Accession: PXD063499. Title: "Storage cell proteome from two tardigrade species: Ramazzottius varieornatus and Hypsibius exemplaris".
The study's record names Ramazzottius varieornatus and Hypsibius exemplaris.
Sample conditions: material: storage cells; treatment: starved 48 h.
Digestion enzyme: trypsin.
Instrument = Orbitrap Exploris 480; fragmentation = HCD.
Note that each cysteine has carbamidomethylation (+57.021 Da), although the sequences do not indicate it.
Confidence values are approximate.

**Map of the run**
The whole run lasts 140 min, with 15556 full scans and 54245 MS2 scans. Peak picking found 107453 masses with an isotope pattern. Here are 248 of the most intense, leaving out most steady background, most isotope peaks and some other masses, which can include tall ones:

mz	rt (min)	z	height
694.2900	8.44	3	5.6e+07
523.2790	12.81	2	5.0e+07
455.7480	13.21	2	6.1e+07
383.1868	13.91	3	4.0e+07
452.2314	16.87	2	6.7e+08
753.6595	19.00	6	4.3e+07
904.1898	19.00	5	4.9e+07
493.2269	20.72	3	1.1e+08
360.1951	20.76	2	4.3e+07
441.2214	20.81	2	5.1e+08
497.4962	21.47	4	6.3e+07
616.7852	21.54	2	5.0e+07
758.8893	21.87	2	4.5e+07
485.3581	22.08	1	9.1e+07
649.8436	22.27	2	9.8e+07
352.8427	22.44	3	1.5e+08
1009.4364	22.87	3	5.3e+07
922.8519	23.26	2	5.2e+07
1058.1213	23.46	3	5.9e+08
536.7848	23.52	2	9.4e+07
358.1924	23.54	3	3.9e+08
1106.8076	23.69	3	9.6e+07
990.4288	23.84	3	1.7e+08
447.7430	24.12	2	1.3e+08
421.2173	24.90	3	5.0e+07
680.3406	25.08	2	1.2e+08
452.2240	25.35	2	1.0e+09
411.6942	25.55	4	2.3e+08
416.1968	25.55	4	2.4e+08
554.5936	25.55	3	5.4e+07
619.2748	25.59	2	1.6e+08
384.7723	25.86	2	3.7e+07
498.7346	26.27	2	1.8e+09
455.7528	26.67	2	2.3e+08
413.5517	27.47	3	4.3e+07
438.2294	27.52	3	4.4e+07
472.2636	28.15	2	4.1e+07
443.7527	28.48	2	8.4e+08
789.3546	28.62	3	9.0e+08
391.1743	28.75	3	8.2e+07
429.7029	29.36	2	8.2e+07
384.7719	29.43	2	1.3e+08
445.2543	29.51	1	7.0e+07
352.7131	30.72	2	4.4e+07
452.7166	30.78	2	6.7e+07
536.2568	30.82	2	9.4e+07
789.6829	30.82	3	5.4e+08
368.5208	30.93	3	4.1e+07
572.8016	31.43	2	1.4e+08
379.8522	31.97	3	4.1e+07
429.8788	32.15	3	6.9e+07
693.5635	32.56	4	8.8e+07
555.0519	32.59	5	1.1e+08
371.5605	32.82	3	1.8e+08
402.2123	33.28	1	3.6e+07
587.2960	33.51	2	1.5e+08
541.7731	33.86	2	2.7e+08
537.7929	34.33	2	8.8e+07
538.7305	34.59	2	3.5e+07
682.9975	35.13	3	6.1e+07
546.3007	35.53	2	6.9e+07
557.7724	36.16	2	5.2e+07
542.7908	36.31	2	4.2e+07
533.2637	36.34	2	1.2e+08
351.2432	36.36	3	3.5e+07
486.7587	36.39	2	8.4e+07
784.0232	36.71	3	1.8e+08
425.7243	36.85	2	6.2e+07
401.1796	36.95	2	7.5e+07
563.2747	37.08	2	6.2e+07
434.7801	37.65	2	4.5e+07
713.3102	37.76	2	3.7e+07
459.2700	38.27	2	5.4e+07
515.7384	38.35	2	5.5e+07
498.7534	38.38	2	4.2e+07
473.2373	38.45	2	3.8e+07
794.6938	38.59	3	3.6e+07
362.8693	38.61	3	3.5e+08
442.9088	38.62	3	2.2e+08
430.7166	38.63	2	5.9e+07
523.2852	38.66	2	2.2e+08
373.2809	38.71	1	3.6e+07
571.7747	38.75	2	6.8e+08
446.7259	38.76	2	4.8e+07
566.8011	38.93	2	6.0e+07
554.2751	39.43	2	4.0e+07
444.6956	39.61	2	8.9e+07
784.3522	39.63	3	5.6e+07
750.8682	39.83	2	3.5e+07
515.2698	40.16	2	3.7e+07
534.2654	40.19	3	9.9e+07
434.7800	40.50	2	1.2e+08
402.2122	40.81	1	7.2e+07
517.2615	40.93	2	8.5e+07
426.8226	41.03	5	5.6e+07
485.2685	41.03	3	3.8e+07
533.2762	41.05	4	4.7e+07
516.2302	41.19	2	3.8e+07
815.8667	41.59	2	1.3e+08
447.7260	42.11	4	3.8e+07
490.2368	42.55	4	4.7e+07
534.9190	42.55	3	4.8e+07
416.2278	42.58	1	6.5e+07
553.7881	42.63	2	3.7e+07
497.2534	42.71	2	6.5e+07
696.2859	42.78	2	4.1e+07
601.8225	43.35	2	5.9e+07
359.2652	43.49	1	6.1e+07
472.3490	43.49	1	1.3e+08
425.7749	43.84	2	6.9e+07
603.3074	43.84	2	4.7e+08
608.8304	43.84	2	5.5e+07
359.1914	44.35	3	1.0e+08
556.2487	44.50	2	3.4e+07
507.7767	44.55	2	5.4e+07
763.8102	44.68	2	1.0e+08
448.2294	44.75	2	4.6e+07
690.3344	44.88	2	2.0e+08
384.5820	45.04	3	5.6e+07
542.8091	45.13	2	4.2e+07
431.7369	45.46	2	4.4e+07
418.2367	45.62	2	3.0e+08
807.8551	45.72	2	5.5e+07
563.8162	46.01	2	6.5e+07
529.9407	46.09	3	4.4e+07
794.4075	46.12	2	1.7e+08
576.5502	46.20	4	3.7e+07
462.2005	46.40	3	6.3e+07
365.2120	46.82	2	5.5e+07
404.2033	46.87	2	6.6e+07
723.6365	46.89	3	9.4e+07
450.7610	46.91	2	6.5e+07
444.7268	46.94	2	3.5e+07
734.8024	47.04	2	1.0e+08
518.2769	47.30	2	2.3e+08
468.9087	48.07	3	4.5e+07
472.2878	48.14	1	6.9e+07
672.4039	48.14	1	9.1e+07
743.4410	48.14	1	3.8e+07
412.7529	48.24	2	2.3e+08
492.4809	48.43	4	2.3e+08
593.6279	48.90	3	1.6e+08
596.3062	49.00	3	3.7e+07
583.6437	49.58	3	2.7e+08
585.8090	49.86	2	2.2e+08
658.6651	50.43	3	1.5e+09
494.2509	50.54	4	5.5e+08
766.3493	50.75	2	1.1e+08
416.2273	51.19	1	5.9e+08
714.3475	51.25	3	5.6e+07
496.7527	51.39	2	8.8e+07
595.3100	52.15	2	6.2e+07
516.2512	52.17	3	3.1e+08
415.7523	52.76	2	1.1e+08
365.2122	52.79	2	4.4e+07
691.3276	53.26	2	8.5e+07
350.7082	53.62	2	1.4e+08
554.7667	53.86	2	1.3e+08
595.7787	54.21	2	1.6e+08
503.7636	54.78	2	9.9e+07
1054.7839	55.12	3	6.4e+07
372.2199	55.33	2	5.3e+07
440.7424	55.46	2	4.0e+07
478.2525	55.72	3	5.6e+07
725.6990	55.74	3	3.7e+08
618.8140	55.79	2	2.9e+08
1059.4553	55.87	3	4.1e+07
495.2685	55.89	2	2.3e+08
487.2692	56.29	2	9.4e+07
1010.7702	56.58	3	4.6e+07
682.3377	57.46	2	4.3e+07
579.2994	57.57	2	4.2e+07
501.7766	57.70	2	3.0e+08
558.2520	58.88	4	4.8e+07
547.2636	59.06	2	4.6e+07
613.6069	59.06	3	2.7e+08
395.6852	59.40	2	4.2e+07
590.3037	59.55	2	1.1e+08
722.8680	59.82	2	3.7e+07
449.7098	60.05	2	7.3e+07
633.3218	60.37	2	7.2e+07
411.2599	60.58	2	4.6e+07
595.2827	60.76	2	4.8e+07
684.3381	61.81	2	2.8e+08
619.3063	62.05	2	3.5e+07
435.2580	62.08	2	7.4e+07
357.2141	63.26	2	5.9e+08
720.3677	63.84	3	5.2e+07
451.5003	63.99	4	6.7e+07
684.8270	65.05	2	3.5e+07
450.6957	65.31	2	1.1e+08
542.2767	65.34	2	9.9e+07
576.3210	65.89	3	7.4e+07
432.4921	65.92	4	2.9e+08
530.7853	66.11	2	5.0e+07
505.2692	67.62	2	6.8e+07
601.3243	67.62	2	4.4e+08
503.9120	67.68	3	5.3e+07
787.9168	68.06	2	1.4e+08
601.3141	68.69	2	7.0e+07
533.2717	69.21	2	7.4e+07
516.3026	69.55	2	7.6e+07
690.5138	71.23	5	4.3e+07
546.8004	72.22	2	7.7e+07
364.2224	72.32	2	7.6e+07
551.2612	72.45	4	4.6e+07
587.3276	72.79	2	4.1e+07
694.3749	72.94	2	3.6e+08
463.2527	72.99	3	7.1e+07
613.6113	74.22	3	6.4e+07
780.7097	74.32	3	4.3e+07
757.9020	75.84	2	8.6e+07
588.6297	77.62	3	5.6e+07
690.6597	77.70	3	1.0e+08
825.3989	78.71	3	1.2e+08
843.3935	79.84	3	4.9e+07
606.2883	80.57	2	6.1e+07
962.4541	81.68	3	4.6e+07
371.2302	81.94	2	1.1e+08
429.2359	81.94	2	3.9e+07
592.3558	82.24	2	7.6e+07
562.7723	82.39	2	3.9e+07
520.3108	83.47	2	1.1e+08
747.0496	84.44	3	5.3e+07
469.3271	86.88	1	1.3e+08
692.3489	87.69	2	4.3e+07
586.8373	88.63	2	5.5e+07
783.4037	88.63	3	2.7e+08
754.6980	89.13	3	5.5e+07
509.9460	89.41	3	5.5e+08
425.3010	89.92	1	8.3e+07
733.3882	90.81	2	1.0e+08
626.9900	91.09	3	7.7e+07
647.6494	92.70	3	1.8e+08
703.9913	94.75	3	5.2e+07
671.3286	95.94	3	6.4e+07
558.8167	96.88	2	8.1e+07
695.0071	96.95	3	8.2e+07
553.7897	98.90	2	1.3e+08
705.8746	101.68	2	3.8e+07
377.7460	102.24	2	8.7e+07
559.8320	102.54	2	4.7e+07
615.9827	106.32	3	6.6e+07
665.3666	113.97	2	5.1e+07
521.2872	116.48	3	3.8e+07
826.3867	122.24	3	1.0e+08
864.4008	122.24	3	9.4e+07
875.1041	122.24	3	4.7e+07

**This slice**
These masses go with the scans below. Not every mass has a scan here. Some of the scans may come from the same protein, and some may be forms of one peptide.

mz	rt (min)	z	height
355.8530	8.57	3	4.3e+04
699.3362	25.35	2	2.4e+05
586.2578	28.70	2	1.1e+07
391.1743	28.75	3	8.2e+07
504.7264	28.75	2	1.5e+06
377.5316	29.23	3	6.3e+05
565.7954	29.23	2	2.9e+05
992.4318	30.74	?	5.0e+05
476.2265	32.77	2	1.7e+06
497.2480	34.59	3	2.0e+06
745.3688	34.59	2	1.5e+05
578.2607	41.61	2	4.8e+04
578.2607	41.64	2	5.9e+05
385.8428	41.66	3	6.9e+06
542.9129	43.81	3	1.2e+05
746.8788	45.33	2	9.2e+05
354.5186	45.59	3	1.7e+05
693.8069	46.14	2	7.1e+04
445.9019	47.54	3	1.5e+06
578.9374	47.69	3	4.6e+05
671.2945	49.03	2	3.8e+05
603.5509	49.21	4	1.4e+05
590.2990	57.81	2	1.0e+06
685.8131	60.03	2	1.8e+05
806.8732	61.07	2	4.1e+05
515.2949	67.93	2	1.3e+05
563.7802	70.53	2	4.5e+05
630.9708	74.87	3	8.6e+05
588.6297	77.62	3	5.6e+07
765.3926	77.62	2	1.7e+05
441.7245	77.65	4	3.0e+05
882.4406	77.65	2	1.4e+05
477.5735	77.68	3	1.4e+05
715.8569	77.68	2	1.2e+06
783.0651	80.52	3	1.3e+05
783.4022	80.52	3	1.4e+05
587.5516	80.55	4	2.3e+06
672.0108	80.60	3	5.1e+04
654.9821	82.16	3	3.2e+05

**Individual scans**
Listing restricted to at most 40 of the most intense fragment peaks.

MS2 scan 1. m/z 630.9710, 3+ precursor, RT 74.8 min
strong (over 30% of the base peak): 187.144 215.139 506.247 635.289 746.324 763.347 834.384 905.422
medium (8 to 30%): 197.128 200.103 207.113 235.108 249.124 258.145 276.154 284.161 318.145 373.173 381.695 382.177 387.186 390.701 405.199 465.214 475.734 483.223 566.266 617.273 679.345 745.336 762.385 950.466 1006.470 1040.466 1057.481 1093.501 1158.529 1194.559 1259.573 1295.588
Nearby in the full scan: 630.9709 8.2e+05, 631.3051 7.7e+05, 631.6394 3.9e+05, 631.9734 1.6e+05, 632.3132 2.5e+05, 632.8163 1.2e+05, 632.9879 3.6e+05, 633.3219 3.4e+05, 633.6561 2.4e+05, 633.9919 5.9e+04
Assignment: ITSFFTTSTAAQETEEK (firm, 99%)
Source protein: Uncharacterized protein (RvY_07952-1, A0A1D1V478)
Marked peaks:
- 834.384: y7
- 905.422: y8
- 763.347: y6
- 187.144: a2
- 635.289: y5
- 215.139: b2
- 506.247: y4
- 746.324: y6-NH3
- 1006.470: y9
- 1093.501: y10
- 207.113: internal-SF-CO
- 235.108: internal-SF
- 276.154: y2
- 284.161: b3-H2O
- 1194.559: y11
- 258.145: y2-H2O
- 617.273: y5-H2O
- 387.186: y3-H2O
- 382.177: y6++
- 197.128: b2-H2O
- 745.336: y6-H2O
- 679.345: b6-H2O
- 483.223: internal-TSFF
- 318.145: y5++
- 200.103: internal-AQ
- 405.199: y3
- 249.124: internal-FT
- 373.173: y6-H2O++
- 1295.588: y12

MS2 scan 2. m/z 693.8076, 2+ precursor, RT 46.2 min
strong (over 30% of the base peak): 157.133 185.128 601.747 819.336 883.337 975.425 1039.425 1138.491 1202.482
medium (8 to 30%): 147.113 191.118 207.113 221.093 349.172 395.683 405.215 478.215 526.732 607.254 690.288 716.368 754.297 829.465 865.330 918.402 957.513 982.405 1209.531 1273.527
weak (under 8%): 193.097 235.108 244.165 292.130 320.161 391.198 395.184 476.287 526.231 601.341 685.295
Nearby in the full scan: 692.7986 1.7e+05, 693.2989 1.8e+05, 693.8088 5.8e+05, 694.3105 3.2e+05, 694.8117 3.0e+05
Assignment: LAYGVEM[+15.9949]EESDK (firm, 99%)
Source protein: Uncharacterized protein (RvY_07952-1, A0A1D1V478)
Marked peaks:
- 1039.425: y9
- 883.337: y7
- 157.133: a2
- 975.425: y9-CH4SO
- 1202.482: y10
- 185.128: b2
- 601.747: y10++
- 819.336: y7-CH4SO
- 1138.491: y10-CH4SO
- 982.405: y8
- 754.297: y6
- 221.093: internal-YG
- 1273.527: y11
- 207.113: internal-AY-CO
- 349.172: y3
- 918.402: y8-CH4SO
- 607.254: y5
- 865.330: y7-H2O
- 147.113: y1
- 405.215: b4
- 1209.531: y11-CH4SO
- 478.215: y4
- 320.161: internal-YGV
- 235.108: internal-AY
- 292.130: internal-AYG
- 685.295: p-NH3++
- 193.097: internal-YG-CO
- 391.198: internal-AYGV

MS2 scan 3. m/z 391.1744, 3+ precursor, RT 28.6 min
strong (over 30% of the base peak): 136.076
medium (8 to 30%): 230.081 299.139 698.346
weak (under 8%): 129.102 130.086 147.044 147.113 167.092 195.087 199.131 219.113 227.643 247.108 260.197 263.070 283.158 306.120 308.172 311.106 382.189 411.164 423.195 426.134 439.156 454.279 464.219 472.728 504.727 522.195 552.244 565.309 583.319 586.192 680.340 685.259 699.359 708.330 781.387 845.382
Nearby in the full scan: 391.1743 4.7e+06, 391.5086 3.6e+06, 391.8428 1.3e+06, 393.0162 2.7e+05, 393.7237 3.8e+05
Assignment: YYM[+15.9949]DEGHLK (firm, 99%)
Source protein: SAHS3 (RvY_01561-1, A0A1D1UKM2)
Marked peaks:
- 136.076: imm. Y
- 698.346: y6
- 299.139: a2
- 147.113: y1
- 454.279: y4
- 583.319: y5
- 260.197: y2
- 781.387: y7-CH4SO
- 472.728: y8-CH4SO++
- 845.382: y7
- 129.102: y1-H2O
- 130.086: y1-NH3
- 423.195: y7++
- 504.727: y8++
- 439.156: internal-DEGH
- 565.309: y5-H2O
- 283.158: y5-H2O++
- 195.087: internal-GH
- 308.172: internal-GHL
- 263.070: internal-M[+15.9949]D
- 311.106: internal-YM[+15.9949]
- 680.340: y6-H2O
- 199.131: y3++
- 227.643: y4++
- 426.134: internal-YM[+15.9949]D
- 167.092: internal-GH-CO

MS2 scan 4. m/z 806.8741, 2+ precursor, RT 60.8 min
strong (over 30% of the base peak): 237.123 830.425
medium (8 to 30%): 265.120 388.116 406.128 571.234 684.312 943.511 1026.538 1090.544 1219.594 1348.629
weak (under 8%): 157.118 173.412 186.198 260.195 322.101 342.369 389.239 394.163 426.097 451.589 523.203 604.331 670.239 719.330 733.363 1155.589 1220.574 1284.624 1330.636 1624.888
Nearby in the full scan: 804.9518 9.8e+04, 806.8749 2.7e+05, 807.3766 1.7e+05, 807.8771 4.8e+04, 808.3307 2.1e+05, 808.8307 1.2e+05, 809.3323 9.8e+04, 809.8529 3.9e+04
Assignment: TYEEM[+15.9949]LPENTEIK (firm, 99%)
Source protein: Uncharacterized protein (RvY_07952-1, A0A1D1V478)
Marked peaks:
- 830.425: y7
- 237.123: a2
- 388.116: internal-EEM[+15.9949]-H2O
- 943.511: y8
- 265.120: b2
- 1219.594: y10
- 406.128: internal-EEM[+15.9949]
- 1348.629: y11
- 1090.544: y9
- 571.234: internal-PENTE
- 260.195: y2
- 1155.589: y10-CH4SO
- 389.239: y3
- 604.331: y5
- 1284.624: y11-CH4SO
- 394.163: b3
- 523.203: b4
- 670.239: b5

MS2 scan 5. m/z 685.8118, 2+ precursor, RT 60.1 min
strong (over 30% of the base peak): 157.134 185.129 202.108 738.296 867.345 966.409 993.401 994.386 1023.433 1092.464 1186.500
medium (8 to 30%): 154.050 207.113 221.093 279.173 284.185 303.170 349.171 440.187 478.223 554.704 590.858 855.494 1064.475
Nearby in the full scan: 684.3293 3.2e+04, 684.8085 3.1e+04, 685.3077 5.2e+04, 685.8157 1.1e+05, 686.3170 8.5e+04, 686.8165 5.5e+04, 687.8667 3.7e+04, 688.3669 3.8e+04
Relative to scan 2, the neutral mass is about 15.99 Da lighter. Shared peaks include scan 2's b2, y3 and y4. Shifted by that mass: scan 2's y6 to 738.296, y7 to 867.345, y8 to 966.409, y9 to 1023.433, y10 to 1186.500.
Assignment: LAYGVEMEESDK (firm, 99%)
Source protein: Uncharacterized protein (RvY_07952-1, A0A1D1V478)
Marked peaks:
- 1023.433: y9
- 1186.500: y10
- 867.345: y7
- 185.129: b2
- 966.409: y8
- 157.134: a2
- 738.296: y6
- 221.093: internal-YG
- 349.171: y3
- 478.223: y4

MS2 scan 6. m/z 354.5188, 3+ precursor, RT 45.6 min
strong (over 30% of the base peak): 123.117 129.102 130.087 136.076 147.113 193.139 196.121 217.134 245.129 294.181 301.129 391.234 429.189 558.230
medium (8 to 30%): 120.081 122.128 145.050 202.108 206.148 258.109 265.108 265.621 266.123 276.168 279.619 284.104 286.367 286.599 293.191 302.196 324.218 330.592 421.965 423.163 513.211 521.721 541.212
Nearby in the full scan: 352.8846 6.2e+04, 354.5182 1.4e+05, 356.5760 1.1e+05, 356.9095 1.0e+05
Assignment: YHQELPFK (firm, 99%)
Source protein: SAHS3 (RvY_01561-1, A0A1D1UKM2)
Marked peaks:
- 391.234: y3
- 301.129: b2
- 217.134: internal-PF-CO
- 558.230: b4
- 294.181: y2
- 147.113: y1
- 429.189: b3
- 245.129: internal-PF
- 129.102: y1-H2O
- 196.121: y3++
- 136.076: imm. Y
- 130.087: y1-NH3
- 120.081: imm. F
- 266.123: internal-HQ
- 279.619: b4++
- 276.168: y2-H2O
- 258.109: internal-QE

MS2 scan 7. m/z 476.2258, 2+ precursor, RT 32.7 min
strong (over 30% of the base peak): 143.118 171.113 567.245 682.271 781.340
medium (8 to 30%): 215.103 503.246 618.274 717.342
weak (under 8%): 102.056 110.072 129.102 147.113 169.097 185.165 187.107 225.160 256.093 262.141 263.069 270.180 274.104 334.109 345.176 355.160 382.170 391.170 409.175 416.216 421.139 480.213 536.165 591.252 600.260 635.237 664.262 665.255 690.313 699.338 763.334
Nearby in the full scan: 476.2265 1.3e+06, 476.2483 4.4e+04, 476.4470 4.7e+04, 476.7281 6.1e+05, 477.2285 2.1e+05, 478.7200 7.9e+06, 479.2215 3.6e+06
Assignment: GLVDSAM[+15.9949]DK (firm, 99%)
Source protein: Uncharacterized protein (RvY_07952-1, A0A1D1V478)
Marked peaks:
- 143.118: a2
- 682.271: y6
- 781.340: y7
- 171.113: b2
- 567.245: y5
- 618.274: y6-CH4SO
- 717.342: y7-CH4SO
- 503.246: y5-CH4SO
- 215.103: internal-VD
- 409.175: y3
- 187.107: internal-VD-CO
- 262.141: y2
- 664.262: y6-H2O
- 480.213: y4
- 345.176: y3-CH4SO
- 270.180: b3
- 421.139: internal-DSAM[+15.9949]
- 391.170: y7++
- 382.170: y7-H2O++
- 763.334: y7-H2O
- 129.102: y1-H2O
- 256.093: internal-DSA-H2O
- 416.216: y4-CH4SO
- 147.113: y1
- 263.069: internal-M[+15.9949]D
- 274.104: internal-DSA
- 334.109: internal-AM[+15.9949]D
- 690.313: b7

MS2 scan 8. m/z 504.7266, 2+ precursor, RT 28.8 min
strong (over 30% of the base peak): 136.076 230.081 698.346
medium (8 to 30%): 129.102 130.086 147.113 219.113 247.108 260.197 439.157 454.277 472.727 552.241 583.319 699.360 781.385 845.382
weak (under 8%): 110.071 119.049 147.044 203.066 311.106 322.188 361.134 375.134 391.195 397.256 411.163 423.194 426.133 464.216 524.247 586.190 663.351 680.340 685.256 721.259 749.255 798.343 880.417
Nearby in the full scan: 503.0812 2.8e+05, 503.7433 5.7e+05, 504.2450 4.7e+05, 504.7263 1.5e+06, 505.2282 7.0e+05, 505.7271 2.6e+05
Compared with scan 3, the neutral mass is about 163.06 Da lighter. The two peak together, so the shorter may have broken off the longer in the ion source. The peaks in common include that scan's y1, y2, y4, y5, y6, y7 and y7++.
Assignment: YM[+15.9949]DEGHLK (firm, 99%)
Source protein: SAHS3 (RvY_01561-1, A0A1D1UKM2)
Marked peaks:
- 136.076: imm. Y
- 698.346: y6
- 845.382: y7
- 781.385: y7-CH4SO
- 472.727: p-CH4SO++
- 147.113: y1
- 439.157: internal-DEGH
- 247.108: b2-CH4SO
- 583.319: y5
- 260.197: y2
- 129.102: y1-H2O
- 454.277: y4
- 130.086: y1-NH3
- 423.194: y7++
- 110.071: imm. H
- 391.195: y7-CH4SO++
- 311.106: b2
- 685.256: b6-CH4SO
- 749.255: b6
- 397.256: y3
- 680.340: y6-H2O
- 426.133: b3
- 721.259: a6
- 375.134: b6++
- 798.343: b7-CH4SO

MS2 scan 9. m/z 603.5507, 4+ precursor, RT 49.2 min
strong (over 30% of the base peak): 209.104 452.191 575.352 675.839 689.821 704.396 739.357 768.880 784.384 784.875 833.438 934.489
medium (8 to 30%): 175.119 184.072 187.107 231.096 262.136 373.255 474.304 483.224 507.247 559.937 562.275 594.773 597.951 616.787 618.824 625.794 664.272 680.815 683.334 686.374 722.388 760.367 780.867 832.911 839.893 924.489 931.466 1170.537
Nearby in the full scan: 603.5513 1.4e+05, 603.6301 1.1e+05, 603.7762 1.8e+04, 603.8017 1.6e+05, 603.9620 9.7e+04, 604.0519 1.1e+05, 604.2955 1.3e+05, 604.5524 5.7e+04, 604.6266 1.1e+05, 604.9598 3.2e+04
Assignment: HAAGDPDVRETTQVTEETTVVR (firm, 99%)
Source protein: Uncharacterized protein (RvY_19221-1, A0A1D1W8N4)
Marked peaks:
- 689.821: b13++
- 704.396: y6
- 833.438: y7
- 934.489: y8
- 452.191: b5
- 209.104: b2
- 575.352: y5
- 739.357: b14++
- 474.304: y4
- 664.272: b7
- 625.794: b12++
- 616.787: b12-H2O++
- 680.815: b13-H2O++
- 175.119: y1
- 231.096: internal-ET
- 780.867: b15-H2O++
- 373.255: y3

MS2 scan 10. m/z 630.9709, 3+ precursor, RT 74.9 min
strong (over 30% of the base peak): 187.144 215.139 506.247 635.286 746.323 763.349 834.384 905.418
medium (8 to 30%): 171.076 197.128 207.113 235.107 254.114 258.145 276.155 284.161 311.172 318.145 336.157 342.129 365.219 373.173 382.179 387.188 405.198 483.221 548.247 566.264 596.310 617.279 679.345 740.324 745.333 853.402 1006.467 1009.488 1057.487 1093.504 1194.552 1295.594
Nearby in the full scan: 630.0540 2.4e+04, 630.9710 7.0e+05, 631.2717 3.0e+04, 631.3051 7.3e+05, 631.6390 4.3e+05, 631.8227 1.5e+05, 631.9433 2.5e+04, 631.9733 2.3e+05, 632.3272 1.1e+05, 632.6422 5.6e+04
Same precursor as scan 1 and at about the same time. Recurring here: scan 1's y6, y6++, y7, y8, y9, y10, y11 and y12.
Assignment: ITSFFTTSTAAQETEEK (firm, 99%)
Source protein: Uncharacterized protein (RvY_07952-1, A0A1D1V478)
Marked peaks:
- 834.384: y7
- 187.144: a2
- 215.139: b2
- 763.349: y6
- 905.418: y8
- 635.286: y5
- 506.247: y4
- 746.323: y6-NH3
- 1093.504: y10
- 1006.467: y9
- 207.113: internal-SF-CO
- 276.155: y2
- 318.145: y5++
- 258.145: y2-H2O
- 617.279: y5-H2O
- 745.333: y6-H2O
- 284.161: b3-H2O
- 235.107: internal-SF
- 373.173: y6-H2O++
- 483.221: internal-TSFF
- 387.188: y3-H2O
- 197.128: b2-H2O
- 1295.594: y12
- 382.179: y6++
- 1194.552: y11
- 405.198: y3
- 596.310: b5
- 336.157: internal-TSF
- 679.345: b6-H2O

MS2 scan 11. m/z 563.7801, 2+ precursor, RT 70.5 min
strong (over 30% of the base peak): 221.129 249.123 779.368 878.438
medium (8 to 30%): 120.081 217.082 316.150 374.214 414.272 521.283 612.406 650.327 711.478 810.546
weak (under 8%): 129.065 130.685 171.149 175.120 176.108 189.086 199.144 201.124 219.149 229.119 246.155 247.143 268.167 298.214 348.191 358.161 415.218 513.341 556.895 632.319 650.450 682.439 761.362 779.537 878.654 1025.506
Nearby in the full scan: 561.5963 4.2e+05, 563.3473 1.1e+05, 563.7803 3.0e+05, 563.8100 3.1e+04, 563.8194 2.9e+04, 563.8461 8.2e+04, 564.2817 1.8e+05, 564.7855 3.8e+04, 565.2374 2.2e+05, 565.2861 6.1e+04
Assignment: TFVEEFGAAR (firm, 99%)
Source protein: Uncharacterized protein (RvY_07952-1, A0A1D1V478)
Marked peaks:
- 221.129: a2
- 878.438: y8
- 779.368: y7
- 249.123: b2
- 650.327: y6
- 521.283: y5
- 120.081: imm. F
- 374.214: y4
- 219.149: internal-FV-CO
- 761.362: y7-H2O
- 229.119: internal-VE
- 175.120: y1
- 247.143: internal-FV
- 201.124: internal-VE-CO
- 1025.506: y9
- 632.319: y6-H2O
- 129.065: internal-GA
- 348.191: b3
- 246.155: y2
- 358.161: internal-VEE
Further peaks fit a co-eluting peptide: TDVVVVVPAVK/2 at m/z 563.35, with b2 217.082, b3 316.150, y4 414.272, b4 415.218, y5 513.341, y6 612.406, y7 711.478, y8 810.546

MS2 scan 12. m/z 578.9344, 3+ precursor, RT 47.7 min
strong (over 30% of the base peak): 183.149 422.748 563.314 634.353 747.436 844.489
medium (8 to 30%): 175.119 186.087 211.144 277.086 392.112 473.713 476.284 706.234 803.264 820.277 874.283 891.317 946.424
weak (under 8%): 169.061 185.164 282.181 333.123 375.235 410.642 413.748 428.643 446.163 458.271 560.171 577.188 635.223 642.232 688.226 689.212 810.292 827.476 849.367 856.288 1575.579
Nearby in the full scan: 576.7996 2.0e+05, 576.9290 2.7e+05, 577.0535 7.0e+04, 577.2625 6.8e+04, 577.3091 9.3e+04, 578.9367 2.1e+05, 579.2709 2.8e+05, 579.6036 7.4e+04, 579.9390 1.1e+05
Assignment: GQM[+15.9949]EDENAPLASTTVR (good, 90%)
Source protein: Cytochrome b561 domain-containing protein (RvY_00409-1, A0A1D1UML5)
Marked peaks:
- 844.489: y8
- 634.353: y6
- 747.436: y7
- 422.748: y8++
- 563.314: y5
- 183.149: internal-PL-CO
- 891.317: b8
- 211.144: internal-PL
- 874.283: b8-NH3
- 175.119: y1
- 706.234: b6
- 186.087: b2
- 820.277: b7
- 476.284: y4
- 392.112: internal-M[+15.9949]ED
- 277.086: internal-M[+15.9949]E
- 282.181: internal-APL
- 577.188: b5
- 375.235: y3
- 689.212: b6-NH3
- 333.123: b3
- 560.171: b5-NH3
- 688.226: b6-H2O
- 169.061: b2-NH3
- 642.232: b6-CH4SO
- 458.271: y9++

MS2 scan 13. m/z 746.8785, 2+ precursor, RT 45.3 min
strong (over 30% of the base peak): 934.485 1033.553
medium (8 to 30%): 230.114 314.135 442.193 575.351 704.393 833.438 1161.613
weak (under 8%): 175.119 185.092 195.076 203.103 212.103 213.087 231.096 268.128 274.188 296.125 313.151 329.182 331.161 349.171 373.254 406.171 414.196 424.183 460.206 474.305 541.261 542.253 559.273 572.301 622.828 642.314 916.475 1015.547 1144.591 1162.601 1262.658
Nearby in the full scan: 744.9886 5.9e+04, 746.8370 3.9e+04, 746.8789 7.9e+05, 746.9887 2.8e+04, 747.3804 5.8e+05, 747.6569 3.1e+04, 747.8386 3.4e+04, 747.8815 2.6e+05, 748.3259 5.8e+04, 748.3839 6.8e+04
Against scan 9, this peptide measures about 918.43 Da lighter. The peaks in common include scan 9's y1, y3, y4, y5, y6, y7 and y8.
Assignment: ETTQVTEETTVVR (firm, 99%)
Source protein: Uncharacterized protein (RvY_19221-1, A0A1D1W8N4)
Marked peaks:
- 934.485: y8
- 1033.553: y9
- 833.438: y7
- 230.114: internal-TQ
- 704.393: y6
- 442.193: b4-H2O
- 1161.613: y10
- 314.135: b3-H2O
- 575.351: y5
- 175.119: y1
- 331.161: internal-TTQ
- 1262.658: y11
- 213.087: b2-H2O
- 460.206: b4
- 231.096: b2
- 212.103: internal-TQ-H2O
- 313.151: internal-TTQ-H2O
- 274.188: y2
- 1144.591: y10-NH3
- 203.103: a2
- 541.261: b5-H2O
- 916.475: y8-H2O
- 329.182: internal-TQV
- 474.305: y4
- 559.273: b5
- 622.828: y11-H2O++
- 1015.547: y9-H2O
- 373.254: y3
- 642.314: b6-H2O
- 572.301: y10-H2O++

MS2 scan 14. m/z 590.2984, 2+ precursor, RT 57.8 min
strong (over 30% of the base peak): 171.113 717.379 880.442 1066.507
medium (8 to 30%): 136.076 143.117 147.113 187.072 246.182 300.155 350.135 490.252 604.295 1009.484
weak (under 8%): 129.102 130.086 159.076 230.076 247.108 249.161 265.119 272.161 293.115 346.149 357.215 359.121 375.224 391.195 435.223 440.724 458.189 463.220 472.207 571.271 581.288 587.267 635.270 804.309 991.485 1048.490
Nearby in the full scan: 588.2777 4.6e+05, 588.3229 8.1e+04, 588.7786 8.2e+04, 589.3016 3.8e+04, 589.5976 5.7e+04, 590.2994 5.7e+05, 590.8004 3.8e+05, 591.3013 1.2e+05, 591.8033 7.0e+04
Assignment: IGEYLNDEVK (firm, 99%)
Source protein: Uncharacterized protein (RvY_07952-1, A0A1D1V478)
Marked peaks:
- 1066.507: y9
- 880.442: y7
- 171.113: b2
- 717.379: y6
- 604.295: y5
- 1009.484: y8
- 300.155: b3
- 136.076: imm. Y
- 147.113: y1
- 350.135: internal-GEY
- 246.182: y2
- 143.117: a2
- 187.072: internal-GE
- 490.252: y4
- 375.224: y3
- 359.121: internal-NDE
- 1048.490: y9-H2O
- 129.102: y1-H2O
- 357.215: y3-H2O
- 435.223: a4
- 272.161: a3
- 587.267: y5-NH3
- 265.119: internal-EY-CO
- 458.189: internal-NDEV
- 130.086: y1-NH3
- 463.220: b4
- 440.724: y7++
- 159.076: internal-GE-CO
- 293.115: internal-EY
- 472.207: internal-LNDE
- 581.288: p-H2O++
- 230.076: internal-ND
- 391.195: internal-YLN

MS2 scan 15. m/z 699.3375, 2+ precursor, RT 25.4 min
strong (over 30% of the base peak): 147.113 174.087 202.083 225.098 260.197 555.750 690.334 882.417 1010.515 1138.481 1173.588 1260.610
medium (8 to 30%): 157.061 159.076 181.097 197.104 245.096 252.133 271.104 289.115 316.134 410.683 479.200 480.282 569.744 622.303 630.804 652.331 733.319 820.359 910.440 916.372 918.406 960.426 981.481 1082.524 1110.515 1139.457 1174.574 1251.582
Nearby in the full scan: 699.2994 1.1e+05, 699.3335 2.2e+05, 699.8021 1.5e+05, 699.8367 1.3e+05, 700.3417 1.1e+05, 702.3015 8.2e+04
Assignment: HSYKTEGDGYIK (firm, 99%)
Source protein: SAHS3 (RvY_01561-1, A0A1D1UKM2)
Marked peaks:
- 225.098: b2
- 690.334: p-H2O++
- 1173.588: y10
- 1260.610: y11
- 882.417: y8
- 1010.515: y9
- 260.197: y2
- 1138.481: b10
- 147.113: y1
- 569.744: b10++
- 480.282: y4
- 630.804: y11++
- 197.104: a2
- 622.303: y11-NH3++
- 652.331: y6

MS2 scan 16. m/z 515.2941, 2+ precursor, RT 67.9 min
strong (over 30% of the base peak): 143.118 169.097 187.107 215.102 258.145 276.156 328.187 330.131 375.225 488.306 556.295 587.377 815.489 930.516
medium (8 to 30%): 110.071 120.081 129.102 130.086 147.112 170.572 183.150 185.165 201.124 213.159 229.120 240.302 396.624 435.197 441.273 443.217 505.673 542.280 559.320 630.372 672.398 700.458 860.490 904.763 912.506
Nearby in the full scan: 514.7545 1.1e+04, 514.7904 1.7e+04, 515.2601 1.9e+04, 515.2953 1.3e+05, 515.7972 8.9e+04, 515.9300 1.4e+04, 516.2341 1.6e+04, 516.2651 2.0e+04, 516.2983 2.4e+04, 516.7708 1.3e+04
Assignment: VDDLVLVEK (firm, 99%)
Source protein: Dynein heavy chain, cytoplasmic (RvY_12563, A0A1D1VJZ1)
Marked peaks:
- 930.516: y8
- 815.489: y7
- 187.107: a2
- 488.306: y4
- 330.131: b3
- 215.102: b2
- 587.377: y5
- 375.225: y3
- 328.187: internal-DLV
- 258.145: y2-H2O
- 276.156: y2
- 229.120: internal-DL
- 700.458: y6
- 147.112: y1
- 443.217: b4
- 129.102: y1-H2O
- 441.273: internal-DLVL
- 213.159: internal-LV
- 185.165: internal-LV-CO
- 201.124: internal-DL-CO
- 130.086: y1-NH3
- 912.506: y8-H2O
- 542.280: b5

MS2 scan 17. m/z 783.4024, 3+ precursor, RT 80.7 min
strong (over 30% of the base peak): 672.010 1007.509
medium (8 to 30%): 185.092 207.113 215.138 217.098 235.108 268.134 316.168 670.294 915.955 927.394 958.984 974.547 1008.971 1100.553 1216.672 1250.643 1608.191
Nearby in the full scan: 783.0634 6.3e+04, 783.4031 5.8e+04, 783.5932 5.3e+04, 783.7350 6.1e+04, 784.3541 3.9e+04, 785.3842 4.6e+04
Assignment: FSVPSANYHQELPFKLGEQR picked at isotope +1 (good, 90%)
Source protein: SAHS3 (RvY_01561-1, A0A1D1UKM2)
Marked peaks:
- 1007.509: y17++
- 672.010: y17+++
- 974.547: y8
- 235.108: b2
- 316.168: b3-H2O
- 217.098: b2-H2O
- 958.984: y16++
- 207.113: a2
- 185.092: internal-PS
- 1100.553: y19++
- 670.294: internal-PSANYH
- 1216.672: y10

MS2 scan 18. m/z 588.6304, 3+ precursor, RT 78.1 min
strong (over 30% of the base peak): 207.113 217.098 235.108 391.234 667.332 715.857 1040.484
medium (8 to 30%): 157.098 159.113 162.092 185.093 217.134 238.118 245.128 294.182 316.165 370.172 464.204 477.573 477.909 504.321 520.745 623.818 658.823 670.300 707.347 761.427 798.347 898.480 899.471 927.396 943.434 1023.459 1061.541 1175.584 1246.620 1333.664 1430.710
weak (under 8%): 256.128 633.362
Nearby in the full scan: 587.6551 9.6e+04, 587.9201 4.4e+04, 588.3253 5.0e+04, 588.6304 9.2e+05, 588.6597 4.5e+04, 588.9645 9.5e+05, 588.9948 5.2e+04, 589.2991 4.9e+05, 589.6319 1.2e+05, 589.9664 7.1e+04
Assignment: FSVPSANYHQELPFK (firm, 99%)
Source protein: SAHS3 (RvY_01561-1, A0A1D1UKM2)
Marked peaks:
- 715.857: y12++
- 391.234: y3
- 207.113: a2
- 235.108: b2
- 217.098: b2-H2O
- 667.332: y11++
- 477.909: y12+++ M+1
- 898.480: y7
- 477.573: y12+++
- 761.427: y6
- 316.165: b3-H2O
- 294.182: y2
- 707.347: y12-NH3++
- 1333.664: y11
- 245.128: internal-PF
- 623.818: y10++
- 670.300: internal-PSANYH
- 1175.584: y9
- 370.172: internal-PSAN
- 1061.541: y8
- 217.134: internal-PF-CO
- 504.321: y4
- 658.823: y11-NH3++
- 238.118: internal-PSA-H2O
- 1430.710: y12
- 1246.620: y10
- 157.098: internal-PS-CO
- 185.093: internal-PS
- 256.128: internal-PSA
- 633.362: y5

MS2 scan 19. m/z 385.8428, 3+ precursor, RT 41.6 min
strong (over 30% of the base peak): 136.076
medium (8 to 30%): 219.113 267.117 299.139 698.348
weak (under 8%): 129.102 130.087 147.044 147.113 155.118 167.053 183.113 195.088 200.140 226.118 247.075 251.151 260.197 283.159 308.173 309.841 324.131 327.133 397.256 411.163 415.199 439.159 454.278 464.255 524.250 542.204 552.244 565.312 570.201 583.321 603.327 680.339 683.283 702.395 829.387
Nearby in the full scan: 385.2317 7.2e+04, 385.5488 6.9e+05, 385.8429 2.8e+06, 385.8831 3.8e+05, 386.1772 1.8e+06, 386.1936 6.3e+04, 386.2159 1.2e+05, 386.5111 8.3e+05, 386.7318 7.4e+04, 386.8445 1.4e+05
Against scan 3, the neutral mass is about 15.99 Da lighter. The peaks in common include that scan's y1, y2, y4, y5 and y6. Shifted by that mass, divided by the ion's charge: scan 3's y7 to 829.387, y7++ to 415.199.
Assignment: YYMDEGHLK (firm, 99%)
Source protein: SAHS3 (RvY_01561-1, A0A1D1UKM2)
Marked peaks:
- 136.076: imm. Y
- 698.348: y6
- 299.139: a2
- 829.387: y7
- 583.321: y5
- 439.159: internal-DEGH
- 147.113: y1
- 454.278: y4
- 129.102: y1-H2O
- 324.131: internal-EGH
- 195.088: internal-GH
- 260.197: y2
- 397.256: y3
- 247.075: internal-MD
- 130.087: y1-NH3
- 565.312: y5-H2O
- 680.339: y6-H2O
- 308.173: internal-GHL
- 283.159: y5-H2O++
- 327.133: b2
- 415.199: y7++
- 251.151: internal-HL

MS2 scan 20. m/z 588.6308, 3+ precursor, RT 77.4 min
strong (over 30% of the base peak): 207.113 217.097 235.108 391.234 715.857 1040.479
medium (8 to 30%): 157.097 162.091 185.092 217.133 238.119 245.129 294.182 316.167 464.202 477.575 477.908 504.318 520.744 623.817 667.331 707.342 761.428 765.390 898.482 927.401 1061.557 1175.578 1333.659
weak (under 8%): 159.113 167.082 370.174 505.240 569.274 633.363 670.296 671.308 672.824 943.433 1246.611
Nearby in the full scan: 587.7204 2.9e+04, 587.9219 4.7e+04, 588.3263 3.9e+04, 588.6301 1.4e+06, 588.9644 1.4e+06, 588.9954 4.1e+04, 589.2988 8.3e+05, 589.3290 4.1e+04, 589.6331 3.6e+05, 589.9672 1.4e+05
Same precursor as scan 18. Recurring here: scan 18's y8, y9, y10, y10++, y11, y11++, y12++ and y12+++.
Assignment: FSVPSANYHQELPFK (firm, 99%)
Source protein: SAHS3 (RvY_01561-1, A0A1D1UKM2)
Marked peaks:
- 715.857: y12++
- 391.234: y3
- 235.108: b2
- 207.113: a2
- 217.097: b2-H2O
- 667.331: y11++
- 898.482: y7
- 477.908: y12+++ M+1
- 477.575: y12+++
- 316.167: b3-H2O
- 623.817: y10++
- 294.182: y2
- 707.342: y12-NH3++
- 245.129: internal-PF
- 504.318: y4
- 761.428: y6
- 217.133: internal-PF-CO
- 1333.659: y11
- 1061.557: y8
- 1175.578: y9
- 157.097: internal-PS-CO
- 185.092: internal-PS
- 765.390: y13++
- 633.363: y5
- 370.174: internal-PSAN
- 670.296: internal-PSANYH
- 167.082: internal-PS-H2O
- 1246.611: y10

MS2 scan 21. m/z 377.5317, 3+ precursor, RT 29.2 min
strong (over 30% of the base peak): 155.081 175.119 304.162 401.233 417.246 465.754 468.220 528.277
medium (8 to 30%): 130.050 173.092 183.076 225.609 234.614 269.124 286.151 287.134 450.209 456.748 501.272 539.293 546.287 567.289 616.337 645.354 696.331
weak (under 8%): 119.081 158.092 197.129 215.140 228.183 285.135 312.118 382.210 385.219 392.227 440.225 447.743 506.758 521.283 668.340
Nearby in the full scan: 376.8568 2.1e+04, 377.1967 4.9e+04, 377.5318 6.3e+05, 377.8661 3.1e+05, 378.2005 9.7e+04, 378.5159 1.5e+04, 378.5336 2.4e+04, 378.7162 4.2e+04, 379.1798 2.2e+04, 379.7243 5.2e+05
Assignment: EAERVELER (firm, 99%)
Source protein: Uncharacterized protein (RvY_07952-1, A0A1D1V478)
Marked peaks:
- 468.220: b4-H2O
- 417.246: y3
- 175.119: y1
- 465.754: y7++
- 401.233: y6++
- 528.277: y4-H2O
- 304.162: y2
- 546.287: y4
- 501.272: y8++
- 567.289: b5-H2O
- 456.748: y7-H2O++
- 183.076: b2-H2O
- 234.614: b4-H2O++
- 286.151: y2-H2O
- 696.331: b6-H2O
- 645.354: y5
- 173.092: a2
- 287.134: y2-NH3
- 312.118: b3-H2O
- 158.092: y1-NH3
- 392.227: y6-H2O++
- 385.219: internal-ERV

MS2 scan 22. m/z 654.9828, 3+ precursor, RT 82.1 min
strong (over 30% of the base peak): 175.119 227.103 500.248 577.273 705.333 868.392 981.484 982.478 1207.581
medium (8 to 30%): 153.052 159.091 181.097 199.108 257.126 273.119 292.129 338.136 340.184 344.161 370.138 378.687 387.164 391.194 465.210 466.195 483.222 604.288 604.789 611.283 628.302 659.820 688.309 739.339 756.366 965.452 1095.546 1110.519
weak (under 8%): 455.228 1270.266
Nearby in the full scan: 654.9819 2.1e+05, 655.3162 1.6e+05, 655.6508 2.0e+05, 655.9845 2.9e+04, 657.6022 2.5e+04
Assignment: SGQNLQQPEIYQWTDR (firm, 99%)
Source protein: Uncharacterized protein (RvY_07952-1, A0A1D1V478)
Marked peaks:
- 868.392: y6
- 577.273: y4
- 705.333: y5
- 1207.581: y9
- 227.103: internal-PE
- 982.478: b9
- 981.484: y7
- 175.119: y1
- 500.248: b5
- 199.108: internal-PE-CO
- 756.366: b7
- 391.194: y3
- 483.222: b5-NH3
- 739.339: b7-NH3
- 159.091: imm. W
- 611.283: b6-NH3
- 1110.519: y8
- 370.138: b4-NH3
- 292.129: internal-YQ
- 257.126: internal-QQ
- 604.789: y9++ M+1
- 688.309: y5-NH3
- 273.119: b3
- 387.164: b4
- 628.302: b6
- 344.161: y5-H2O++
- 604.288: y9++
- 1095.546: b10
- 659.820: y10-NH3++

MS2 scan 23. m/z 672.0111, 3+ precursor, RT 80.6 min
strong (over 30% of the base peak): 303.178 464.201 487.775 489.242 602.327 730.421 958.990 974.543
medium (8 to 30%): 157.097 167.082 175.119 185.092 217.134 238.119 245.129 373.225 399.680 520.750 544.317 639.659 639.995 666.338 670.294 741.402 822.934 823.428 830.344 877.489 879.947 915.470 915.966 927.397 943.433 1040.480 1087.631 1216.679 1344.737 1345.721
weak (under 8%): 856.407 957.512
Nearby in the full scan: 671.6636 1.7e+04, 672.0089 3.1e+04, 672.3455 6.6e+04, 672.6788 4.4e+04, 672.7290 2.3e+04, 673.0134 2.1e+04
Assignment: PSANYHQELPFKLGEQR (firm, 99%)
Source protein: SAHS3 (RvY_01561-1, A0A1D1UKM2)
Marked peaks:
- 974.543: y8
- 602.327: y5
- 958.990: y16++
- 464.201: b8++
- 489.242: y4
- 487.775: y8++
- 303.178: y2
- 730.421: y6
- 915.966: y15++ M+1
- 741.402: y12++
- 927.397: b8
- 157.097: a2
- 1040.480: b9
- 877.489: y7
- 185.092: b2
- 915.470: y15++
- 1216.679: y10
- 639.995: y16+++ M+1
- 666.338: p-NH3+++
- 670.294: b6
- 1344.737: y11
- 544.317: y9++
- 217.134: internal-PF-CO
- 1087.631: y9
- 238.119: b3-H2O
- 639.659: y16+++
- 879.947: y14++
- 175.119: y1
- 167.082: b2-H2O
- 399.680: b7++
- 245.129: internal-PF
- 822.934: y13++
- 373.225: internal-PFK
- 957.512: y8-NH3

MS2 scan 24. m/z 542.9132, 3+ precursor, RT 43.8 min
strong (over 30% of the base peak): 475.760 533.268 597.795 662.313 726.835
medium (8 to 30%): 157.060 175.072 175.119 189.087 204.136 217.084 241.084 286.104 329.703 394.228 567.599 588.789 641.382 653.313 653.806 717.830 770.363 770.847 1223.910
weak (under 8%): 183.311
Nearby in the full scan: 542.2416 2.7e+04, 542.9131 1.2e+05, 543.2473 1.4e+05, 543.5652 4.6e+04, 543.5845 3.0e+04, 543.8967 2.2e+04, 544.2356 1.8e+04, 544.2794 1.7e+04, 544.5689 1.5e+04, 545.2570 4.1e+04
Assignment: SSEEEDYEVVRER (firm, 99%)
Source protein: Uncharacterized protein (RvY_19221-1, A0A1D1W8N4)
Marked peaks:
- 726.835: y11++
- 662.313: y10++
- 597.795: y9++
- 475.760: y7++
- 533.268: y8++
- 770.363: y12++
- 175.072: b2
- 717.830: y11-H2O++
- 653.313: y10-H2O++
- 175.119: y1
- 653.806: y10-NH3++
- 217.084: internal-SE
- 157.060: b2-H2O
- 286.104: b3-H2O
- 641.382: y5-NH3
- 394.228: y6++
- 588.789: y9-H2O++
- 329.703: y5++
- 189.087: internal-SE-CO

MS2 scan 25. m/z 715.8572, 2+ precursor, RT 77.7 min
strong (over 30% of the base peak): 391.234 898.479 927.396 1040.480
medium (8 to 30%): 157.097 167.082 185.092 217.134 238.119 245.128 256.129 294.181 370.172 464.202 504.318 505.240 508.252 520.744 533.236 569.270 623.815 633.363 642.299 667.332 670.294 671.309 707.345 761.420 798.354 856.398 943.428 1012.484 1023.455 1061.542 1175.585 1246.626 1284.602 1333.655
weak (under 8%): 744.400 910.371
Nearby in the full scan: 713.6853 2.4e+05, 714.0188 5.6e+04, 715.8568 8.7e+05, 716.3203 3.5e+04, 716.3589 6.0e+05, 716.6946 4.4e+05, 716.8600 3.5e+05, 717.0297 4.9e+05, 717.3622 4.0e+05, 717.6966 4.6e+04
Relative to scan 18, the neutral mass is about 333.17 Da lighter. Recurring here: scan 18's y6, y7, y8, y9, y10, y10++, y11 and y11++.
Assignment: PSANYHQELPFK (firm, 99%)
Source protein: SAHS3 (RvY_01561-1, A0A1D1UKM2)
Marked peaks:
- 391.234: y3
- 1040.480: b9
- 927.396: b8
- 898.479: y7
- 667.332: y11++
- 217.134: internal-PF-CO
- 294.181: y2
- 761.420: y6
- 1061.542: y8
- 245.128: internal-PF
- 670.294: b6
- 504.318: y4
- 1333.655: y11
- 623.815: y10++
- 464.202: b8++
- 707.345: p-NH3++
- 1175.585: y9
- 185.092: b2
- 370.172: b4
- 157.097: a2
- 1246.626: y10
- 238.119: b3-H2O
- 798.354: b7
- 520.744: b9++
- 508.252: internal-HQEL
- 1023.455: b9-NH3
- 1012.484: a9
- 167.082: b2-H2O
- 505.240: a5
- 633.363: y5
- 533.236: b5
- 256.129: b3
- 642.299: a6
- 1284.602: b11
- 569.270: b10++
- 744.400: y6-NH3
- 910.371: b8-NH3

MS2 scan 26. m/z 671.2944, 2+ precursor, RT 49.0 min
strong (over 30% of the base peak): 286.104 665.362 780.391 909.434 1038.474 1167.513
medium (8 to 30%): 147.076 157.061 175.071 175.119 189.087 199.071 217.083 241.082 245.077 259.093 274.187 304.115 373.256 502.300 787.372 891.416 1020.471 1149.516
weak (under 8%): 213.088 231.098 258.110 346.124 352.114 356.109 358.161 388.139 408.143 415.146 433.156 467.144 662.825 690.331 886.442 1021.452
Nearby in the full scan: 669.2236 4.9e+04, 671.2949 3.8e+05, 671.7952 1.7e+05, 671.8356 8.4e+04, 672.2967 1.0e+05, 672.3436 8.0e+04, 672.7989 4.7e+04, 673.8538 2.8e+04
Assignment: SSEEEDYEVVR (firm, 99%)
Source protein: Uncharacterized protein (RvY_19221-1, A0A1D1W8N4)
Marked peaks:
- 909.434: y7
- 1038.474: y8
- 780.391: y6
- 665.362: y5
- 286.104: b3-H2O
- 1167.513: y9
- 502.300: y4
- 157.061: b2-H2O
- 147.076: a2
- 175.119: y1
- 373.256: y3
- 175.071: b2
- 1020.471: y8-H2O
- 274.187: y2
- 259.093: internal-EE
- 1149.516: y9-H2O
- 241.082: internal-EE-H2O
- 217.083: internal-SE
- 304.115: b3
- 891.416: y7-H2O
- 199.071: internal-SE-H2O
- 189.087: internal-SE-CO
- 245.077: internal-ED
- 415.146: b4-H2O
- 231.098: internal-EE-CO
- 433.156: b4
- 408.143: internal-EDY
- 346.124: internal-SEE
- 1021.452: y8-NH3

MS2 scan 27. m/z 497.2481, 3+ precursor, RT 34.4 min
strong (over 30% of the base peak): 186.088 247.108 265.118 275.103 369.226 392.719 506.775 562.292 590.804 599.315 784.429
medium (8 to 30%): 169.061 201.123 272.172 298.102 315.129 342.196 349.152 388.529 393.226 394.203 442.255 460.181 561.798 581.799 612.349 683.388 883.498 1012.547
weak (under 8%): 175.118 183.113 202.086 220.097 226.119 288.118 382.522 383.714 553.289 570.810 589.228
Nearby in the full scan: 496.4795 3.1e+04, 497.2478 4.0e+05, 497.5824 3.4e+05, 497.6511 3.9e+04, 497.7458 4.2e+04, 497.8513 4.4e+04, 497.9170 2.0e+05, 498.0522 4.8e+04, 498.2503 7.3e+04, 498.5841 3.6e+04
Assignment: EYGQEVTADKPPR (firm, 99%)
Source protein: Uncharacterized protein (RvY_07952-1, A0A1D1V478)
Marked peaks:
- 369.226: y3
- 784.429: y7
- 265.118: a2
- 599.315: y11++
- 506.775: y9++
- 392.719: y7++
- 186.088: internal-GQ
- 275.103: b2-H2O
- 562.292: y10-NH3++
- 590.804: y11-NH3++
- 442.255: y8++
- 683.388: y6
- 315.129: internal-GQE
- 612.349: y5
- 883.498: y8
- 201.123: internal-VT
- 1012.547: y9
- 349.152: internal-YGQ
- 272.172: y2
- 342.196: y6++
- 561.798: y10-H2O++
- 460.181: b4-H2O
- 288.118: internal-TAD
- 570.810: y10++
- 175.118: y1
- 183.113: internal-VT-H2O
- 589.228: b5-H2O
- 383.714: y7-H2O++

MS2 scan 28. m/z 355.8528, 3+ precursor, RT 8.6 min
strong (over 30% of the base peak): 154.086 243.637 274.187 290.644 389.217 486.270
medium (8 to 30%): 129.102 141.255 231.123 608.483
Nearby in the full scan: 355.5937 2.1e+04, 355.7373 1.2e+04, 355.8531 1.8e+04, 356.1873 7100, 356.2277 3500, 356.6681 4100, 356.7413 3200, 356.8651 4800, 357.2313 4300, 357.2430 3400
Assignment: KHAAGDPDVR (good, 90%)
Source protein: Uncharacterized protein (RvY_19221-1, A0A1D1W8N4)
Marked peaks:
- 274.187: y2
- 243.637: y4++
- 389.217: y3
- 486.270: y4
- 290.644: b6++

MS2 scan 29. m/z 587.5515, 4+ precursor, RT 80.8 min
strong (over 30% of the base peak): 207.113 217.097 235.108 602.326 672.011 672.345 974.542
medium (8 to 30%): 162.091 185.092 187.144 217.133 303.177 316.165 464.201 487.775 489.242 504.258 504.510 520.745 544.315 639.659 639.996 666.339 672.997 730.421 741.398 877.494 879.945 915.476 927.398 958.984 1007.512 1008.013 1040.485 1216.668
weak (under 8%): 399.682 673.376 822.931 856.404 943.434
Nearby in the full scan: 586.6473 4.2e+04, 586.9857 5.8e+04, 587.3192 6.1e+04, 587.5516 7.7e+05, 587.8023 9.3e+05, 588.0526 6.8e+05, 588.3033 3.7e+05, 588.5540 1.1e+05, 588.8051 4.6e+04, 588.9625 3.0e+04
Against scan 23, this peptide measures about 333.17 Da heavier. Shared peaks include that scan's y9++, y10, y12++, y13++, y14++, y15++, y16++ and y16+++.
Assignment: FSVPSANYHQELPFKLGEQR (firm, 99%)
Source protein: SAHS3 (RvY_01561-1, A0A1D1UKM2)
Marked peaks:
- 672.345: y17+++ M+1
- 672.011: y17+++
- 974.542: y8
- 235.108: b2
- 207.113: a2
- 602.326: y5
- 217.097: b2-H2O
- 489.242: y4
- 958.984: y16++
- 487.775: y8++
- 639.996: y16+++ M+1
- 316.165: b3-H2O
- 303.177: y2
- 741.398: y12++
- 1008.013: y17++ M+1
- 730.421: y6
- 504.258: y17++++
- 504.510: y17++++ M+1
- 1007.512: y17++
- 915.476: y15++
- 639.659: y16+++
- 544.315: y9++
- 877.494: y7
- 185.092: internal-PS
- 879.945: y14++
- 1216.668: y10
- 822.931: y13++

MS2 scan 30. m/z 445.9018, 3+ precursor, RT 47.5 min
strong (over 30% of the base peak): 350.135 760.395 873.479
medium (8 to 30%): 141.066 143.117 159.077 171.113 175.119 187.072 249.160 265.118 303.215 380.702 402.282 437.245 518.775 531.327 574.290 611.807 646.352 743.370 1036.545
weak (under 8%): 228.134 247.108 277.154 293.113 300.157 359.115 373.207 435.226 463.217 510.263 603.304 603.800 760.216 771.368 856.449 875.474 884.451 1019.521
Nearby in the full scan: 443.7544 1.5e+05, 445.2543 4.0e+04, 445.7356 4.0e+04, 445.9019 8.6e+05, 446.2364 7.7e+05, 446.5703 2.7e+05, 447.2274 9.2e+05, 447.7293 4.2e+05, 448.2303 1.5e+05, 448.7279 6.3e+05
Relative to scan 14, this peptide measures about 156.10 Da heavier. The peaks in common include that scan's b2, b3 and b4. Shifted by that mass: that scan's y1 to 303.215 (y2 here), y2 to 402.282 (y3 here), y3 to 531.327 (y4 here), y4 to 646.352 (y5 here), y5 to 760.395 (y6 here).
Assignment: IGEYLNDEVKR (firm, 99%)
Source protein: Uncharacterized protein (RvY_07952-1, A0A1D1V478)
Marked peaks:
- 760.395: y6
- 873.479: y7
- 350.135: internal-GEY
- 646.352: y5
- 611.807: y10++
- 175.119: y1
- 187.072: internal-GE
- 518.775: y8++
- 249.160: internal-YL-CO
- 1036.545: y8
- 437.245: y7++
- 743.370: y6-NH3
- 531.327: y4
- 171.113: b2
- 159.077: internal-GE-CO
- 265.118: internal-EY-CO
- 402.282: y3
- 380.702: y6++
- 574.290: y9-H2O++
- 143.117: a2
- 303.215: y2
- 277.154: internal-YL
- 856.449: y7-NH3
- 300.157: b3
- 293.113: internal-EY
- 1019.521: y8-NH3
- 435.226: a4
- 510.263: y8-NH3++
- 463.217: b4
- 228.134: internal-LN

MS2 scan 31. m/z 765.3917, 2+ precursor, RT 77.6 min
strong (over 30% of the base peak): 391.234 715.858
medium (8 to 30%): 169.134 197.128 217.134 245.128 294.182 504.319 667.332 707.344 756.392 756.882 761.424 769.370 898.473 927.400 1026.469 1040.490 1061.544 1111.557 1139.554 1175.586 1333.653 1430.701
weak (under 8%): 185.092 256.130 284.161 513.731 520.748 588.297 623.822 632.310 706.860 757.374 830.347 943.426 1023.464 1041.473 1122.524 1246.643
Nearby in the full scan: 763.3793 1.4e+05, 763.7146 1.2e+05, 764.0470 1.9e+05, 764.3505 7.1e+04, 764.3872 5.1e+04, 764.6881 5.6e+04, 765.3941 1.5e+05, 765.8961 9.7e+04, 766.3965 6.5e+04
Relative to scan 25, the neutral mass is about 99.07 Da heavier. Shared peaks include that scan's y4, y6, y7, y8, y9, y10++, y11 and y11++. Moved by the same mass, divided by the ion's charge: scan 25's b2 to 284.161 (b3 here), b5 to 632.310 (b6 here), b6 to 769.370 (b7 here), b8 to 1026.469 (b9 here), b8++ to 513.731 (b9++ here).
Assignment: VPSANYHQELPFK (firm, 99%)
Source protein: SAHS3 (RvY_01561-1, A0A1D1UKM2)
Marked peaks:
- 715.858: y12++
- 391.234: y3
- 1139.554: b10
- 1333.653: y11
- 898.473: y7
- 1026.469: b9
- 1175.586: y9
- 169.134: a2
- 761.424: y6
- 217.134: internal-PF-CO
- 667.332: y11++
- 197.128: b2
- 1061.544: y8
- 294.182: y2
- 504.319: y4
- 1430.701: y12
- 756.882: p-NH3++
- 707.344: y12-NH3++
- 245.128: internal-PF
- 769.370: b7
- 756.392: p-H2O++
- 1111.557: a10
- 513.731: b9++
- 256.130: internal-PSA
- 1122.524: b10-NH3
- 284.161: b3
- 706.860: y12-H2O++
- 623.822: y10++
- 588.297: y9++
- 632.310: b6
- 185.092: internal-PS

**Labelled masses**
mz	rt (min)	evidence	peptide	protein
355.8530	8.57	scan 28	KHAAGDPDVR	Uncharacterized protein (A0A1D1W8N4)
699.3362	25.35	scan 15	HSYKTEGDGYIK	SAHS3 (A0A1D1UKM2)
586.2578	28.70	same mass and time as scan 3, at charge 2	YYM[+15.9949]DEGHLK	SAHS3 (A0A1D1UKM2)
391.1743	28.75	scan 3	YYM[+15.9949]DEGHLK	SAHS3 (A0A1D1UKM2)
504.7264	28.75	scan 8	YM[+15.9949]DEGHLK	SAHS3 (A0A1D1UKM2)
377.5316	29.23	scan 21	EAERVELER	Uncharacterized protein (A0A1D1V478)
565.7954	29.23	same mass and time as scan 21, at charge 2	EAERVELER	Uncharacterized protein (A0A1D1V478)
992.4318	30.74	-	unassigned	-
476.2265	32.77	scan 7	GLVDSAM[+15.9949]DK	Uncharacterized protein (A0A1D1V478)
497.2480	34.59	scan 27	EYGQEVTADKPPR	Uncharacterized protein (A0A1D1V478)
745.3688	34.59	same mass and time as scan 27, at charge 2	EYGQEVTADKPPR	Uncharacterized protein (A0A1D1V478)
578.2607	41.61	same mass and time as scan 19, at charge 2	YYMDEGHLK	SAHS3 (A0A1D1UKM2)
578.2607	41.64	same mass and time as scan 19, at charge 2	YYMDEGHLK	SAHS3 (A0A1D1UKM2)
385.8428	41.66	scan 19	YYMDEGHLK	SAHS3 (A0A1D1UKM2)
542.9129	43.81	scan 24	SSEEEDYEVVRER	Uncharacterized protein (A0A1D1W8N4)
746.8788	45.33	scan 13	ETTQVTEETTVVR	Uncharacterized protein (A0A1D1W8N4)
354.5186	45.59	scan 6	YHQELPFK	SAHS3 (A0A1D1UKM2)
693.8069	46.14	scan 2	LAYGVEM[+15.9949]EESDK	Uncharacterized protein (A0A1D1V478)
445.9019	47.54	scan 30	IGEYLNDEVKR	Uncharacterized protein (A0A1D1V478)
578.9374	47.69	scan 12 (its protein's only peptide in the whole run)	GQM[+15.9949]EDENAPLASTTVR	Cytochrome b561 domain-containing protein (A0A1D1UML5) (rests on one peptide)
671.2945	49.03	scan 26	SSEEEDYEVVR	Uncharacterized protein (A0A1D1W8N4)
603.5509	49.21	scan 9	HAAGDPDVRETTQVTEETTVVR	Uncharacterized protein (A0A1D1W8N4)
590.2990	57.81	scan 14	IGEYLNDEVK	Uncharacterized protein (A0A1D1V478)
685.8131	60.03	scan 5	LAYGVEMEESDK	Uncharacterized protein (A0A1D1V478)
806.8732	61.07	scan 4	TYEEM[+15.9949]LPENTEIK	Uncharacterized protein (A0A1D1V478)
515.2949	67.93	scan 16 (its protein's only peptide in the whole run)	VDDLVLVEK	Dynein heavy chain, cytoplasmic (A0A1D1VJZ1) (rests on one peptide)
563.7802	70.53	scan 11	TFVEEFGAAR	Uncharacterized protein (A0A1D1V478)
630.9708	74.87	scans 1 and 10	ITSFFTTSTAAQETEEK	Uncharacterized protein (A0A1D1V478)
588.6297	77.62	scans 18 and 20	FSVPSANYHQELPFK	SAHS3 (A0A1D1UKM2)
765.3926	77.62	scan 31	VPSANYHQELPFK	SAHS3 (A0A1D1UKM2)
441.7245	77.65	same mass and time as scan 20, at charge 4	FSVPSANYHQELPFK	SAHS3 (A0A1D1UKM2)
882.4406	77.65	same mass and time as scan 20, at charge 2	FSVPSANYHQELPFK	SAHS3 (A0A1D1UKM2)
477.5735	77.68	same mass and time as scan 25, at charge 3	PSANYHQELPFK	SAHS3 (A0A1D1UKM2)
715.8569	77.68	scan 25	PSANYHQELPFK	SAHS3 (A0A1D1UKM2)
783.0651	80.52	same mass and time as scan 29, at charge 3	FSVPSANYHQELPFKLGEQR	SAHS3 (A0A1D1UKM2)
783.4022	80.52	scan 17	FSVPSANYHQELPFKLGEQR picked at isotope +1	SAHS3 (A0A1D1UKM2)
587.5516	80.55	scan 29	FSVPSANYHQELPFKLGEQR	SAHS3 (A0A1D1UKM2)
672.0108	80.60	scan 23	PSANYHQELPFKLGEQR	SAHS3 (A0A1D1UKM2)
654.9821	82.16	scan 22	SGQNLQQPEIYQWTDR	Uncharacterized protein (A0A1D1V478)

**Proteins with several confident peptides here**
- Scans 1, 2, 4, 5, 7, 10, 11, 14, 21, 22, 27 and 30: 10 peptides of Uncharacterized protein (RvY_07952-1, A0A1D1V478). These scans cover residues 91-103, 128-138, 192-200, 203-231, 235-244, 257-268 and 464-489 of its 589 residues.
- Scans 3, 6, 8, 15, 17, 18, 19, 20, 23, 25, 29 and 31: 9 peptides of SAHS3 (RvY_01561-1, A0A1D1UKM2). These scans cover residues 65-84, 97-105 and 117-128 of its 146 residues.
- Scans 9, 13, 24, 26 and 28: 5 peptides of Uncharacterized protein (RvY_19221-1, A0A1D1W8N4). These scans cover residues 311-346 of its 521 residues.